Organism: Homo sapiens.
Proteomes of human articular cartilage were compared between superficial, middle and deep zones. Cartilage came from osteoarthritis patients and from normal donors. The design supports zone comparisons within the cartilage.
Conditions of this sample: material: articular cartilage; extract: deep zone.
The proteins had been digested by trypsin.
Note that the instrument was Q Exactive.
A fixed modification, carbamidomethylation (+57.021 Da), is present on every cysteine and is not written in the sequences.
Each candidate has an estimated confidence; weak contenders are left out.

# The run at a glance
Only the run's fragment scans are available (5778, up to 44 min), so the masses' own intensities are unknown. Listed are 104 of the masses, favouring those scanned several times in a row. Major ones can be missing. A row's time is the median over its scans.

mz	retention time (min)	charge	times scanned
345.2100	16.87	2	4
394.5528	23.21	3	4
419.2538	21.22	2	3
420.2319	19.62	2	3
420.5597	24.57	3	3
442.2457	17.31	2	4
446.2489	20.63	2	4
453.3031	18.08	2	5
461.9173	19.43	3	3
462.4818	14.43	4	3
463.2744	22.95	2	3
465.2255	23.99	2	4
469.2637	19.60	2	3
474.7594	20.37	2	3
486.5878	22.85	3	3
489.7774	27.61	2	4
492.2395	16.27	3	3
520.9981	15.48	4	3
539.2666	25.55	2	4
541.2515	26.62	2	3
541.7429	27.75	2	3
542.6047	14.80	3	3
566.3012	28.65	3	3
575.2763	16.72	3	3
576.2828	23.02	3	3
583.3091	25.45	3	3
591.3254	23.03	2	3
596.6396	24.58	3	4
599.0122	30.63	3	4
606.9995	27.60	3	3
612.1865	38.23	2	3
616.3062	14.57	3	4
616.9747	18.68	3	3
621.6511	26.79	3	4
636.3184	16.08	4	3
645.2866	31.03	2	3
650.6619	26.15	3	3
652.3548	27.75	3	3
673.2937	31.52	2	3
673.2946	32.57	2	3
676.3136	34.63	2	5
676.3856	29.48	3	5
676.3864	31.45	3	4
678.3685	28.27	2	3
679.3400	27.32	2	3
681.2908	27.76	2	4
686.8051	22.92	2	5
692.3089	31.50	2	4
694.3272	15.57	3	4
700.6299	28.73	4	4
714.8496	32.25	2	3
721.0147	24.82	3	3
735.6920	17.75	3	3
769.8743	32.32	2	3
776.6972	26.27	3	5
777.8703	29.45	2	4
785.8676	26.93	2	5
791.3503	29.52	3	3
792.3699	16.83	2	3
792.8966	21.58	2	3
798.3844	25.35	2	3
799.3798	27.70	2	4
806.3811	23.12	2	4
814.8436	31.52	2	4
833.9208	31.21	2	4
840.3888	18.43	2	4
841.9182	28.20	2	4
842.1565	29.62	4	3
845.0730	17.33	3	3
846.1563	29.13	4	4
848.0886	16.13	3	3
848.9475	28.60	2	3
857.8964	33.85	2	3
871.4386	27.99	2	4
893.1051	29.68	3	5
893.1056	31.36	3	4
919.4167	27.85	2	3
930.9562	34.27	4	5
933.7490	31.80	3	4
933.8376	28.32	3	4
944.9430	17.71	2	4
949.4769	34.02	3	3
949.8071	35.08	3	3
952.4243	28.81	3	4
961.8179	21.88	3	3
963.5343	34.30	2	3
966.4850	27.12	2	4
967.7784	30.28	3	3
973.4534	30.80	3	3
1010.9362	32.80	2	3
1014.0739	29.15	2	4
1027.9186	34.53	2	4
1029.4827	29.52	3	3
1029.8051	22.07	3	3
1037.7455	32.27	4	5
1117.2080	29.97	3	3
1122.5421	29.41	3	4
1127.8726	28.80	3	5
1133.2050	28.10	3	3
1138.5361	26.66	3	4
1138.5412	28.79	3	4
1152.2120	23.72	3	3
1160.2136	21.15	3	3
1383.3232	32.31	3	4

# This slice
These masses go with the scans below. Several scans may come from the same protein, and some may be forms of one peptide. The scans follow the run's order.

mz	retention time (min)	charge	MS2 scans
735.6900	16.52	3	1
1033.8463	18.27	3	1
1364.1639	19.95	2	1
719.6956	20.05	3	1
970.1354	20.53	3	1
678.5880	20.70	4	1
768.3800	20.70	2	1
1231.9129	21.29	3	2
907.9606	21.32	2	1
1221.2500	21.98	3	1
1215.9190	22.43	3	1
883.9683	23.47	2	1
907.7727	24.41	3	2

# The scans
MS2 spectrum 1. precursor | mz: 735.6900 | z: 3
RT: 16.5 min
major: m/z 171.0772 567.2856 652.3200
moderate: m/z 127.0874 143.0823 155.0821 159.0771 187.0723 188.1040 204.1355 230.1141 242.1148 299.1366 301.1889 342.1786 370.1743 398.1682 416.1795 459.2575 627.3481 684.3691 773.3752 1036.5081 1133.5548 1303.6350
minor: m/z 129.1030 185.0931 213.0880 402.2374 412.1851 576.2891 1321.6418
Suggested sequence: GETGAVGAP(+15.99)GAP(+15.99)GPP(+15.99)GSP(+15.99)GPAGPTGK - less likely
From: Collagen alpha-1(II) chain (COL2A1, P02458), if the peptide is right
Peaks accounted for: 567.2856 [y13-H2O^2], 171.0772 [int. P(+15.99)G], 652.3200 [y15-H2O^2], 159.0771 [a2], 187.0723 [b2], 242.1148 [int. GAP(+15.99)], 1303.6350 [y15-H2O], 1036.5081 [y12-H2O], 230.1141 [int. TGA], 1133.5548 [y13-H2O], 204.1355 [y2], 127.0874 [int. GP-CO], 627.3481 [y7], 684.3691 [y8], 398.1682 [b5-H2O], 459.2575 [y5], 416.1795 [b5], 143.0823 [int. P(+15.99)G-CO], 155.0821 [int. GP], 299.1366 [int. GAP(+15.99)G], 576.2891 [y13^2], 129.1030 [y1-H2O], 412.1851 [int. P(+15.99)GAP(+15.99)G], 402.2374 [y4], 1321.6418 [y15], 185.0931 [int. AP(+15.99)]

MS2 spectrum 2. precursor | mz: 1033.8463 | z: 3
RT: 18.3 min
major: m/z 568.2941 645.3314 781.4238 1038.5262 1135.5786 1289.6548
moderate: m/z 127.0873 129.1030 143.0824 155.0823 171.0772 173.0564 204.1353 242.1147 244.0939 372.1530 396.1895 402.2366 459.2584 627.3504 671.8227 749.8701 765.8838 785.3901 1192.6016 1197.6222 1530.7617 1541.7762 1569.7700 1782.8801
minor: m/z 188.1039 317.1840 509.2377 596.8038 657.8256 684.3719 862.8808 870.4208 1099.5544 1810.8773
Suggested sequence: DGAAGVKGDRGETGAVGAP(+15.99)GAPGPP(+15.99)GSPGPAGPTGK - about even
From: Collagen alpha-1(II) chain (COL2A1, P02458), if the peptide is right
Peaks accounted for: 781.4238 [y9], 568.2941 [y13^2], 1289.6548 [y15], 645.3314 [y15^2], 1038.5262 [y12], 1135.5786 [y13], 171.0772 [int. P(+15.99)G], 155.0823 [int. PG], 244.0939 [b3], 1569.7700 [b18], 242.1147 [int. GAP(+15.99)], 1541.7762 [a18], 459.2584 [y5], 1192.6016 [y14], 129.1030 [y1-H2O], 1530.7617 [y18], 127.0873 [int. PG-CO], 402.2366 [y4], 627.3504 [y7], 785.3901 [b18^2], 372.1530 [b5], 173.0564 [b2], 1782.8801 [a21], 671.8227 [b15^2], 204.1353 [y2], 749.8701 [b17^2], 396.1895 [int. P(+15.99)GAPG], 765.8838 [y18^2], 143.0824 [int. AA], 870.4208 [b20^2], 1810.8773 [b21], 509.2377 [int. PGPP(+15.99)GS], 684.3719 [y8], 596.8038 [y14^2]

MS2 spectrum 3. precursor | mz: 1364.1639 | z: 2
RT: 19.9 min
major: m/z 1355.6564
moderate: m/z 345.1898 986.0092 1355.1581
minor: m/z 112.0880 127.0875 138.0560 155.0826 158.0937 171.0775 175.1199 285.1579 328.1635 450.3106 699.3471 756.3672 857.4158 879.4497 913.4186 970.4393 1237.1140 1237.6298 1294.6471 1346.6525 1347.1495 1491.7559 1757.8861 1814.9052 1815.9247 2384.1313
Suggested sequence: QGAP(+15.99)GASGDRGPP(+15.99)GPVGPP(+15.99)GLTGPAGEP(+15.99)GR - less likely
From: Collagen alpha-1(II) chain (COL2A1, P02458), if the peptide is right
Peaks accounted for: 1355.6564 [precursor-NH3^2], 345.1898 [y3], 986.0092 [y21^2], 1355.1581 [precursor-H2O^2], 328.1635 [y3-NH3], 175.1199 [y1], 1237.6298 [y13], 756.3672 [y8], 1294.6471 [y14], 913.4186 [b10], 1757.8861 [y19], 171.0775 [int. P(+15.99)G], 112.0880 [Imm-R-NH3], 155.0826 [int. GP], 970.4393 [b11], 699.3471 [y7], 1814.9052 [y20], 857.4158 [y9], 158.0937 [a2], 879.4497 [y19^2], 127.0875 [int. GP-CO]

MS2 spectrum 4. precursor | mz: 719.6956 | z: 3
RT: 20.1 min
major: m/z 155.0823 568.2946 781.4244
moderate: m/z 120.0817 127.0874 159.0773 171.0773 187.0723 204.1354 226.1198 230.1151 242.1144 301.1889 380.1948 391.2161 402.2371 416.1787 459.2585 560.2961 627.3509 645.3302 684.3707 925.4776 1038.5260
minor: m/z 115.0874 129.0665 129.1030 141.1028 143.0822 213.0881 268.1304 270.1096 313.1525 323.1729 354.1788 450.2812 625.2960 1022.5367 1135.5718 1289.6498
Suggested sequence: GETGAVGAPGAPGPP(+15.99)GSPGPAGPTGK - less likely
From: Collagen alpha-1(II) chain (COL2A1, P02458), if the peptide is right
Peaks accounted for: 155.0823 [int. PG], 781.4244 [y9], 568.2946 [y13^2], 127.0874 [int. PG-CO], 171.0773 [int. P(+15.99)G], 226.1198 [int. GAP], 1038.5260 [y12], 459.2585 [y5], 645.3302 [y15^2], 187.0723 [b2], 230.1151 [int. TGA], 684.3707 [y8], 402.2371 [y4], 159.0773 [a2], 242.1144 [int. GSP], 204.1354 [y2], 627.3509 [y7], 380.1948 [int. PGAPG], 391.2161 [y9^2], 925.4776 [y11], 416.1787 [b5], 129.1030 [y1-H2O], 625.2960 [b8-H2O], 1289.6498 [y15], 323.1729 [int. PGAP], 270.1096 [b3-H2O], 1135.5718 [y13], 268.1304 [int. GPP(+15.99)], 143.0822 [int. P(+15.99)G-CO], 313.1525 [int. GPTG], 129.0665 [int. GA]

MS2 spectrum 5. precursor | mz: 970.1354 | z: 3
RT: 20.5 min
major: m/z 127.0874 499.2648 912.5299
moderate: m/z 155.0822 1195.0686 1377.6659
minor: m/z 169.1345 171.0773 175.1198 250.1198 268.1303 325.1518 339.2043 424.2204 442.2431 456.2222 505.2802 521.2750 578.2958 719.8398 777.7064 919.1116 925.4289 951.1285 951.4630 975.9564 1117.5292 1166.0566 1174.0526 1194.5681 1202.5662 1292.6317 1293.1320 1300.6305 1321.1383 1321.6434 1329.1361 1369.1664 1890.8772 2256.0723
Suggested sequence: GPP(+15.99)GPVGPP(+15.99)GLTGPAGEPGREGSP(+15.99)GADGP(+15.99)PGR - about even
From: Collagen alpha-1(II) chain (COL2A1, P02458), if the peptide is right
Peaks accounted for: 499.2648 [y5], 127.0874 [a2], 155.0822 [b2], 1377.6659 [y30^2], 1195.0686 [y26^2 M+1], 1194.5681 [y26^2], 951.4630 [y31^3 M+1], 175.1198 [y1], 1166.0566 [y25^2], 521.2750 [b6], 578.2958 [b7], 268.1303 [b3], 171.0773 [int. P(+15.99)G], 1321.6434 [y29^2 M+1], 325.1518 [b4], 719.8398 [y15^2], 951.1285 [y31^3], 1293.1320 [y28^2 M+1], 1117.5292 [y24^2], 424.2204 [int. P(+15.99)GPVG], 1321.1383 [y29^2], 925.4289 [y20^2], 975.9564 [y21^2], 442.2431 [y4], 250.1198 [b3-H2O], 1292.6317 [y28^2]

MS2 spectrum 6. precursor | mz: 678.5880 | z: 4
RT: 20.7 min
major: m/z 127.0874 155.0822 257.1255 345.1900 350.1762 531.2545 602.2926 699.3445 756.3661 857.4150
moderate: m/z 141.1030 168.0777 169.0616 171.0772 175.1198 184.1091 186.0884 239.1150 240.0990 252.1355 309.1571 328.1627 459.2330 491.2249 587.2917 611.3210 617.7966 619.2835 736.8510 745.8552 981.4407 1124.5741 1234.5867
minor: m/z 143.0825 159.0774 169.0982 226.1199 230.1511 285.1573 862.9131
Suggested sequence: QGAP(+15.99)GASGDRGPP(+15.99)GPVGPPGLTGPAGEP(+15.99)GR - less likely
From: Collagen alpha-1(II) chain (COL2A1, P02458), if the peptide is right
Peaks accounted for: 699.3445 [y7], 155.0822 [int. GP], 345.1900 [y3], 756.3661 [y8], 531.2545 [y5], 127.0874 [int. GP-CO], 350.1762 [y7^2], 257.1255 [b3], 602.2926 [y6], 857.4150 [y9], 240.0990 [b3-NH3], 186.0884 [b2], 252.1355 [int. GPP], 1124.5741 [y12], 175.1198 [y1], 619.2835 [b14^2], 171.0772 [int. P(+15.99)G], 328.1627 [y3-NH3], 736.8510 [b17-H2O^2], 168.0777 [b2-H2O], 141.1030 [int. PA-CO], 309.1571 [int. GPPG], 239.1150 [b3-H2O], 611.3210 [y13^2], 745.8552 [b17^2], 169.0616 [b2-NH3], 226.1199 [int. GPA], 143.0825 [int. P(+15.99)G-CO], 159.0774 [int. AS], 169.0982 [int. PA], 862.9131 [b20-NH3^2]

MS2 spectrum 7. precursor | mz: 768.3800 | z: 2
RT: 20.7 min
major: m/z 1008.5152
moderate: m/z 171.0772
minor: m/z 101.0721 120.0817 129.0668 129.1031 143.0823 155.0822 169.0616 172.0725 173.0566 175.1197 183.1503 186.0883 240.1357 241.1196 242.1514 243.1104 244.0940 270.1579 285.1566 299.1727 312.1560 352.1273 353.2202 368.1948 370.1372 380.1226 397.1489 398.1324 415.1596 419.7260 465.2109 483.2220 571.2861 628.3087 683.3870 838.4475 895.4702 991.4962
Suggested sequence: DGANGIP(+15.99)GPIGP(+15.99)P(+15.99)GP(+15.99)R - more likely than not
From: Collagen alpha-1(II) chain (COL2A1, P02458), if the peptide is right
Peaks accounted for: 1008.5152 [y10], 171.0772 [int. P(+15.99)G], 415.1596 [b5], 628.3087 [y6], 398.1324 [b5-NH3], 173.0566 [b2], 270.1579 [y2-H2O], 172.0725 [int. NG], 143.0823 [int. P(+15.99)G-CO], 175.1197 [y1], 244.0940 [b3], 571.2861 [y5], 155.0822 [int. GP], 186.0883 [int. AN], 285.1566 [int. NGI], 991.4962 [y10-NH3], 129.0668 [int. GA], 895.4702 [y9], 101.0721 [int. GA-CO], 243.1104 [int. GAN], 419.7260 [y8^2], 397.1489 [b5-H2O], 838.4475 [y8]

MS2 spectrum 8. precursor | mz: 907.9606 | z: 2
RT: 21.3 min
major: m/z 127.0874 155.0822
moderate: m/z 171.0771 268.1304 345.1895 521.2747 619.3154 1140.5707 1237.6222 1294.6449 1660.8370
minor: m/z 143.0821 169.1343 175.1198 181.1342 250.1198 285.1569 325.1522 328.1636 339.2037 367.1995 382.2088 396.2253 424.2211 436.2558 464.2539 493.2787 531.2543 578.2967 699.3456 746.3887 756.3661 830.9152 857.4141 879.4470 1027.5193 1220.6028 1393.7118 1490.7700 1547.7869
Suggested sequence: GPP(+15.99)GPVGPP(+15.99)GLTGPAGEP(+15.99)GR - more likely than not
From: Collagen alpha-1(II) chain (COL2A1, P02458), if the peptide is right
Peaks accounted for: 127.0874 [a2], 155.0822 [b2], 1660.8370 [y18], 1294.6449 [y14], 1237.6222 [y13], 345.1895 [y3], 521.2747 [b6], 1140.5707 [y12], 171.0771 [int. P(+15.99)G], 619.3154 [y13^2], 268.1304 [b3], 578.2967 [b7], 325.1522 [b4], 1547.7869 [y17], 879.4470 [y19^2], 756.3661 [y8], 857.4141 [y9], 250.1198 [b3-H2O], 424.2211 [int. P(+15.99)GPVG], 328.1636 [y3-NH3], 493.2787 [a6], 175.1198 [y1], 1490.7700 [y16], 699.3456 [y7], 1027.5193 [y11], 464.2539 [int. PP(+15.99)GPV], 1393.7118 [y15], 531.2543 [y5], 367.1995 [int. P(+15.99)GPV], 1220.6028 [y13-NH3], 830.9152 [y18^2], 143.0821 [int. P(+15.99)G-CO]

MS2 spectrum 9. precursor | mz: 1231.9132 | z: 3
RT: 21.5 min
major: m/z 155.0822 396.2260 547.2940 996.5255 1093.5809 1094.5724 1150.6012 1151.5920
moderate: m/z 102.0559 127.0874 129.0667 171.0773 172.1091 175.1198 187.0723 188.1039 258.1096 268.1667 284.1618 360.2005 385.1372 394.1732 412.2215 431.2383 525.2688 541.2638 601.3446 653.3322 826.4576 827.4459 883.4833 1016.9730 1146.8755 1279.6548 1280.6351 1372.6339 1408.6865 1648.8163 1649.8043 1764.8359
Suggested sequence: AGEPGLQGPAGP(+15.99)P(+15.99)GEKGEPGDDGPSGAEGPP(+15.99)GPQGLAGQR - less likely; AGEPGLQGP(+15.99)AGPP(+15.99)GEKGEPGDDGPSGAEGPP(+15.99)GPQGLAGQR - less likely; AGEPGLQGPAGPP(+15.99)GEKGEP(+15.99)GDDGPSGAEGPP(+15.99)GPQGLAGQR - less likely
Localization is not certain.
From: Collagen alpha-1(II) chain (COL2A1, P02458), if the peptide is right
Fragments explained for the leading candidate: 1150.6012 [y12], 547.2940 [y11^2], 155.0822 [int. PG], 1093.5809 [y11], 996.5255 [y10], 396.2260 [int. PGLQ], 175.1198 [y1], 127.0874 [int. PG-CO], 431.2383 [y4], 601.3446 [y6], 412.2215 [int. KGEP], 171.0773 [int. GP(+15.99)], 525.2688 [b6], 360.2005 [y3], 541.2638 [int. P(+15.99)P(+15.99)GEK], 1648.8163 [y18], 268.1667 [int. PGL], 102.0559 [Imm-E], 826.4576 [y8], 1279.6548 [y13], 129.0667 [b2], 1016.9730 [y22^2], 394.1732 [b5-H2O], 883.4833 [y9], 258.1096 [b3], 385.1372 [int. PGDD], 653.3322 [b7], 187.0723 [int. GE]

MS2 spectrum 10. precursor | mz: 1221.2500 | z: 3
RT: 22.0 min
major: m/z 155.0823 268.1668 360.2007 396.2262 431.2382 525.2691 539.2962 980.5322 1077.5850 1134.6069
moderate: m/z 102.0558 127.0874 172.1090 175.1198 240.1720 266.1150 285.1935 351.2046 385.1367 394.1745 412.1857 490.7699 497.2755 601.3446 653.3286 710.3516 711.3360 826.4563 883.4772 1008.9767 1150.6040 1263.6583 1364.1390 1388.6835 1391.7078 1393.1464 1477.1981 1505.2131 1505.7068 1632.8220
Suggested sequence: AGEPGLQGPAGPP(+15.99)GEKGEPGDDGPSGAEGPPGPQGLAGQR - less likely
From: Collagen alpha-1(II) chain (COL2A1, P02458), if the peptide is right
Peaks accounted for: 539.2962 [y11^2], 1134.6069 [y12], 155.0823 [int. PG], 1077.5850 [y11], 396.2262 [int. PGLQ], 980.5322 [y10], 525.2691 [b6], 431.2382 [y4], 360.2007 [y3], 268.1668 [int. PGL], 1505.7068 [y33^2 M+1], 826.4563 [y8], 601.3446 [y6], 175.1198 [y1], 1263.6583 [y13], 127.0874 [int. PG-CO], 1632.8220 [y18], 653.3286 [b7], 1364.1390 [y29^2], 394.1745 [b5-H2O], 883.4772 [y9], 1008.9767 [y22^2], 1391.7078 [y15], 1505.2131 [y33^2], 385.1367 [int. PGDD], 412.1857 [b5], 710.3516 [b8], 102.0558 [Imm-E], 497.2755 [a6], 490.7699 [y10^2]

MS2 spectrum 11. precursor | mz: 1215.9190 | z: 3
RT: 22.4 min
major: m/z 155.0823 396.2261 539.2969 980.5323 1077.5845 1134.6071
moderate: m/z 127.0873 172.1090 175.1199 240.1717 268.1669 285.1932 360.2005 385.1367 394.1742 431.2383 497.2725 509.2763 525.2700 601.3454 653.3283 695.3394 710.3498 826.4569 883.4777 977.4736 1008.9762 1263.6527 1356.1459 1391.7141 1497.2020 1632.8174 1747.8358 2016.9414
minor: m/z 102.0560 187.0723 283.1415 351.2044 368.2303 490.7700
Suggested sequence: AGEPGLQGPAGPPGEKGEPGDDGPSGAEGPPGPQGLAGQR - highly likely
From: Collagen alpha-1(II) chain (COL2A1, P02458)
Peaks accounted for: 1134.6071 [y12], 539.2969 [y11^2], 155.0823 [int. PG], 1077.5845 [y11], 396.2261 [int. PGLQ], 980.5323 [y10], 431.2383 [y4], 268.1669 [int. PGL], 826.4569 [y8], 1632.8174 [y18], 525.2700 [b6], 360.2005 [y3], 1263.6527 [y13], 175.1199 [y1], 601.3454 [y6], 1008.9762 [y22^2], 883.4777 [y9], 127.0873 [int. PG-CO], 653.3283 [b7], 1356.1459 [y29^2], 385.1367 [int. PGDD], 1497.2020 [y33^2], 394.1742 [b5-H2O], 1391.7141 [y15], 509.2763 [int. PPGEK], 2016.9414 [y22], 1747.8358 [y19], 710.3498 [b8], 497.2725 [a6], 187.0723 [int. GE], 283.1415 [int. QGP], 102.0560 [Imm-E], 490.7700 [y10^2]

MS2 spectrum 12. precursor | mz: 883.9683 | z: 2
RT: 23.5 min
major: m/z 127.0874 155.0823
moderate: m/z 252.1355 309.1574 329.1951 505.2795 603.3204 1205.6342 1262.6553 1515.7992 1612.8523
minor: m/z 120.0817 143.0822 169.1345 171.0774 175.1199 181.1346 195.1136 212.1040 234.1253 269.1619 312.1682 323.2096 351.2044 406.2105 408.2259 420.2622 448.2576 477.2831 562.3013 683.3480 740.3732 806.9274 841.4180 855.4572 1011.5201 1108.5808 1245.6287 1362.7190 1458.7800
Suggested sequence: GPPGPVGPPGLTGPAGEPGR - almost certain
From: Collagen alpha-1(II) chain (COL2A1, P02458)
Peaks accounted for: 127.0874 [a2], 155.0823 [b2], 1612.8523 [y18], 329.1951 [y3], 1262.6553 [y14], 1205.6342 [y13], 505.2795 [b6], 309.1574 [b4], 603.3204 [y13^2], 252.1355 [b3], 1515.7992 [y17], 562.3013 [b7], 1108.5808 [y12], 855.4572 [y19^2], 175.1199 [y1], 740.3732 [y8], 1458.7800 [y16], 841.4180 [y9], 234.1253 [b3-H2O], 408.2259 [int. PGPVG], 312.1682 [y3-NH3], 477.2831 [a6], 683.3480 [y7], 448.2576 [int. PPGPV], 1011.5201 [y11], 806.9274 [y18^2], 351.2044 [int. PGPV], 1245.6287 [y14-NH3], 406.2105 [b5], 195.1136 [int. PP]

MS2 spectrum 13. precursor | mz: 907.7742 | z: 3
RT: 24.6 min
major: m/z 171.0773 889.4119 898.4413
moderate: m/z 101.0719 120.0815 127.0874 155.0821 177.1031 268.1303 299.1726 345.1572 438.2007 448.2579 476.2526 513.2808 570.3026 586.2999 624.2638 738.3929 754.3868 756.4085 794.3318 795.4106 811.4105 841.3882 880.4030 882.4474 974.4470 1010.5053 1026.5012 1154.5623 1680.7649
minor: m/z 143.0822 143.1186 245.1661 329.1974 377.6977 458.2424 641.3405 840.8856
Suggested sequence: GFTGLQGLP(+15.99)GPP(+15.99)GPSGDQGASGP(+15.99)AGPSGPR - less likely
From: Collagen alpha-1(II) chain (COL2A1, P02458), if the peptide is right
Peaks accounted for: 889.4119 [y20^2], 171.0773 [int. P(+15.99)G], 898.4413 [y10], 754.3868 [y8], 811.4105 [y9], 974.4470 [y22^2], 1026.5012 [y12], 570.3026 [y6], 120.0815 [Imm-F], 127.0874 [int. GP-CO], 155.0821 [int. GP], 1680.7649 [y19], 756.4085 [b8-H2O], 513.2808 [y5], 268.1303 [int. P(+15.99)GP], 438.2007 [int. P(+15.99)GPP(+15.99)G], 299.1726 [int. GLQ], 177.1031 [a2], 841.3882 [y19^2 M+1], 880.4030 [y20-H2O^2], 586.2999 [b6-H2O], 345.1572 [b4-H2O], 448.2579 [a5], 476.2526 [b5], 101.0719 [Imm-Q], 143.0822 [int. P(+15.99)G-CO], 329.1974 [y3], 377.6977 [y8^2], 840.8856 [y19^2], 458.2424 [b5-H2O], 641.3405 [y7]

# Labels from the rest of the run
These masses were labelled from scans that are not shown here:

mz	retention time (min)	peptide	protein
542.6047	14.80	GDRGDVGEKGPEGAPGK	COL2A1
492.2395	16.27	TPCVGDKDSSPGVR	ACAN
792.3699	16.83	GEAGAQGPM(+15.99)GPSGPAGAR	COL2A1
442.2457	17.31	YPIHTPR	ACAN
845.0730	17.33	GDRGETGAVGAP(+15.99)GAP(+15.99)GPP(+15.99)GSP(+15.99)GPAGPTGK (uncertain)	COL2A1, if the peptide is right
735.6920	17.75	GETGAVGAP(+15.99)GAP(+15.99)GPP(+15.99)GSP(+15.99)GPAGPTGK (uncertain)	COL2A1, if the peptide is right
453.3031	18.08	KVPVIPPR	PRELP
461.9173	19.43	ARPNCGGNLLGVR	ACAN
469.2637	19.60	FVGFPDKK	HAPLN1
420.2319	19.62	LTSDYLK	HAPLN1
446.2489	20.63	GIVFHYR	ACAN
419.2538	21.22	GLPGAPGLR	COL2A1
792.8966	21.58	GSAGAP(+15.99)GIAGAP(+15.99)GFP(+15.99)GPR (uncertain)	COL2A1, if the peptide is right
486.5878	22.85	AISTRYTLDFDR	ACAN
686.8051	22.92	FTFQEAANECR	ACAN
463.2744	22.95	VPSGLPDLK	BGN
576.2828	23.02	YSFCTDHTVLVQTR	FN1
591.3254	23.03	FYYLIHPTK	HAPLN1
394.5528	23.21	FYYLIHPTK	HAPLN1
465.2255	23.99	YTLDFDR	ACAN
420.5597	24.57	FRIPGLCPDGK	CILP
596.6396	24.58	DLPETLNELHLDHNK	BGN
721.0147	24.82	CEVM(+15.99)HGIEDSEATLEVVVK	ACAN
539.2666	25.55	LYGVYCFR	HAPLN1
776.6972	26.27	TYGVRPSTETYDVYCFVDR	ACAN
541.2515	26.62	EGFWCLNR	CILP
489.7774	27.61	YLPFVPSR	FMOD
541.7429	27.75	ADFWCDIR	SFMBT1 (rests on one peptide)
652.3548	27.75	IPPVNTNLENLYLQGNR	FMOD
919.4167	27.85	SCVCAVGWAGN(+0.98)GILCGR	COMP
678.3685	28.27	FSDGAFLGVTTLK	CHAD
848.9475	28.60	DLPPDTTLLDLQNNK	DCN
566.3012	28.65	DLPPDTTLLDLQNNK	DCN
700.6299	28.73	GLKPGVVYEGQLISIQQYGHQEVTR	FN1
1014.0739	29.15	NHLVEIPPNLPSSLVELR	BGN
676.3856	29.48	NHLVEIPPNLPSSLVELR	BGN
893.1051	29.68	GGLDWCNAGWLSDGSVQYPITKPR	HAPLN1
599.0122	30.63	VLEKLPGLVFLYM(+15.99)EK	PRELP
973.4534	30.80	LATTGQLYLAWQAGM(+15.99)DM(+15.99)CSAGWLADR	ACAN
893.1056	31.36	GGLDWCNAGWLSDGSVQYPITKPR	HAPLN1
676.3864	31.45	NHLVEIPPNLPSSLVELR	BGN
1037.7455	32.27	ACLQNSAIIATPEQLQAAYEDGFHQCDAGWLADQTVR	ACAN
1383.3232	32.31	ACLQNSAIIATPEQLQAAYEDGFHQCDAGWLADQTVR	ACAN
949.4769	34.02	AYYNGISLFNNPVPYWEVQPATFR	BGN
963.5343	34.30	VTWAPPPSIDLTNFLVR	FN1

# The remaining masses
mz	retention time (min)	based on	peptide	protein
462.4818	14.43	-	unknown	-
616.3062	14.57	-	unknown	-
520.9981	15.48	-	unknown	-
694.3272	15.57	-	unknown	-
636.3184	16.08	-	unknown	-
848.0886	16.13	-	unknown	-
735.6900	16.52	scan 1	GETGAVGAP(+15.99)GAP(+15.99)GPP(+15.99)GSP(+15.99)GPAGPTGK (only a guess)	COL2A1, if the peptide is right
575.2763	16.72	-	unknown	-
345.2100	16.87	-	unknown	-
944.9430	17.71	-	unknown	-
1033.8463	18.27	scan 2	DGAAGVKGDRGETGAVGAP(+15.99)GAPGPP(+15.99)GSPGPAGPTGK (only a guess)	COL2A1, if the peptide is right
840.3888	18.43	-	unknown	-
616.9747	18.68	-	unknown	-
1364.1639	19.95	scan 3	QGAP(+15.99)GASGDRGPP(+15.99)GPVGPP(+15.99)GLTGPAGEP(+15.99)GR (only a guess)	COL2A1, if the peptide is right
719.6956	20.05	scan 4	GETGAVGAPGAPGPP(+15.99)GSPGPAGPTGK (only a guess)	COL2A1, if the peptide is right
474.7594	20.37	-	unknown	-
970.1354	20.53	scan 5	GPP(+15.99)GPVGPP(+15.99)GLTGPAGEPGREGSP(+15.99)GADGP(+15.99)PGR (only a guess)	COL2A1, if the peptide is right
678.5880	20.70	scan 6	QGAP(+15.99)GASGDRGPP(+15.99)GPVGPPGLTGPAGEP(+15.99)GR (only a guess)	COL2A1, if the peptide is right
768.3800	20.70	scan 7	DGANGIP(+15.99)GPIGP(+15.99)P(+15.99)GP(+15.99)R (uncertain)	COL2A1, if the peptide is right
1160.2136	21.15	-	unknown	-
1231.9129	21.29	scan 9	AGEPGLQGPAGP(+15.99)P(+15.99)GEKGEPGDDGPSGAEGPP(+15.99)GPQGLAGQR (only a guess)	COL2A1, if the peptide is right
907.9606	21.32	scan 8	GPP(+15.99)GPVGPP(+15.99)GLTGPAGEP(+15.99)GR (uncertain)	COL2A1, if the peptide is right
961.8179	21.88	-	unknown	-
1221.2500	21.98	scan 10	AGEPGLQGPAGPP(+15.99)GEKGEPGDDGPSGAEGPPGPQGLAGQR (only a guess)	COL2A1, if the peptide is right
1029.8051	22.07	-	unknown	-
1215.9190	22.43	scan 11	AGEPGLQGPAGPPGEKGEPGDDGPSGAEGPPGPQGLAGQR	COL2A1
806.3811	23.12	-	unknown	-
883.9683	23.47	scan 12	GPPGPVGPPGLTGPAGEPGR	COL2A1
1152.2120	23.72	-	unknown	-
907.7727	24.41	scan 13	GFTGLQGLP(+15.99)GPP(+15.99)GPSGDQGASGP(+15.99)AGPSGPR (only a guess)	COL2A1, if the peptide is right
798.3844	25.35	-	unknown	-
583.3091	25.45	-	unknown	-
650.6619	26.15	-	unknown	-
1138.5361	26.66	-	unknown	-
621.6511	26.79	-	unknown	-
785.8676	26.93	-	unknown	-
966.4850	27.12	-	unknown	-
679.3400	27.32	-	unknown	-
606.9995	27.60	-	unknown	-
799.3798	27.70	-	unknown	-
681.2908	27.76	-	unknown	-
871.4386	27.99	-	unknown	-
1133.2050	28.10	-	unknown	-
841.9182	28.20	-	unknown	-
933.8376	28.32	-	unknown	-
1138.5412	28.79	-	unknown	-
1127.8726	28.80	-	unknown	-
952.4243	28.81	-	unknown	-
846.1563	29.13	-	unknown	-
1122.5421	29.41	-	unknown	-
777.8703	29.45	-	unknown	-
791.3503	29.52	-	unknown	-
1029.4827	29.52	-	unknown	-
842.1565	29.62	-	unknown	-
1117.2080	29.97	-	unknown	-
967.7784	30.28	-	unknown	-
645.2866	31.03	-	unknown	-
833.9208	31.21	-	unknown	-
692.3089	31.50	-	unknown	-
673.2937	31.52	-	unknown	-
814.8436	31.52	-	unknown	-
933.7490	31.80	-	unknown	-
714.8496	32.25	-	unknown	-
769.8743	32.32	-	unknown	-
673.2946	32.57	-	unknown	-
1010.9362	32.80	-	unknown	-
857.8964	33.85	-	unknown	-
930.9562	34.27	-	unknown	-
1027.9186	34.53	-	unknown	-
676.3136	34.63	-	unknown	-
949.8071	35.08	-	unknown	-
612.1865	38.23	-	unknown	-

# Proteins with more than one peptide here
- Scans 11 and 12: 2 peptides of Collagen alpha-1(II) chain (COL2A1, P02458). These scans cover residues 941-980 and 1017-1036 of its 1487 residues. Scans 1, 2, 3, 4, 5, 6, 7, 8, 9, 10 and 13 may belong here too.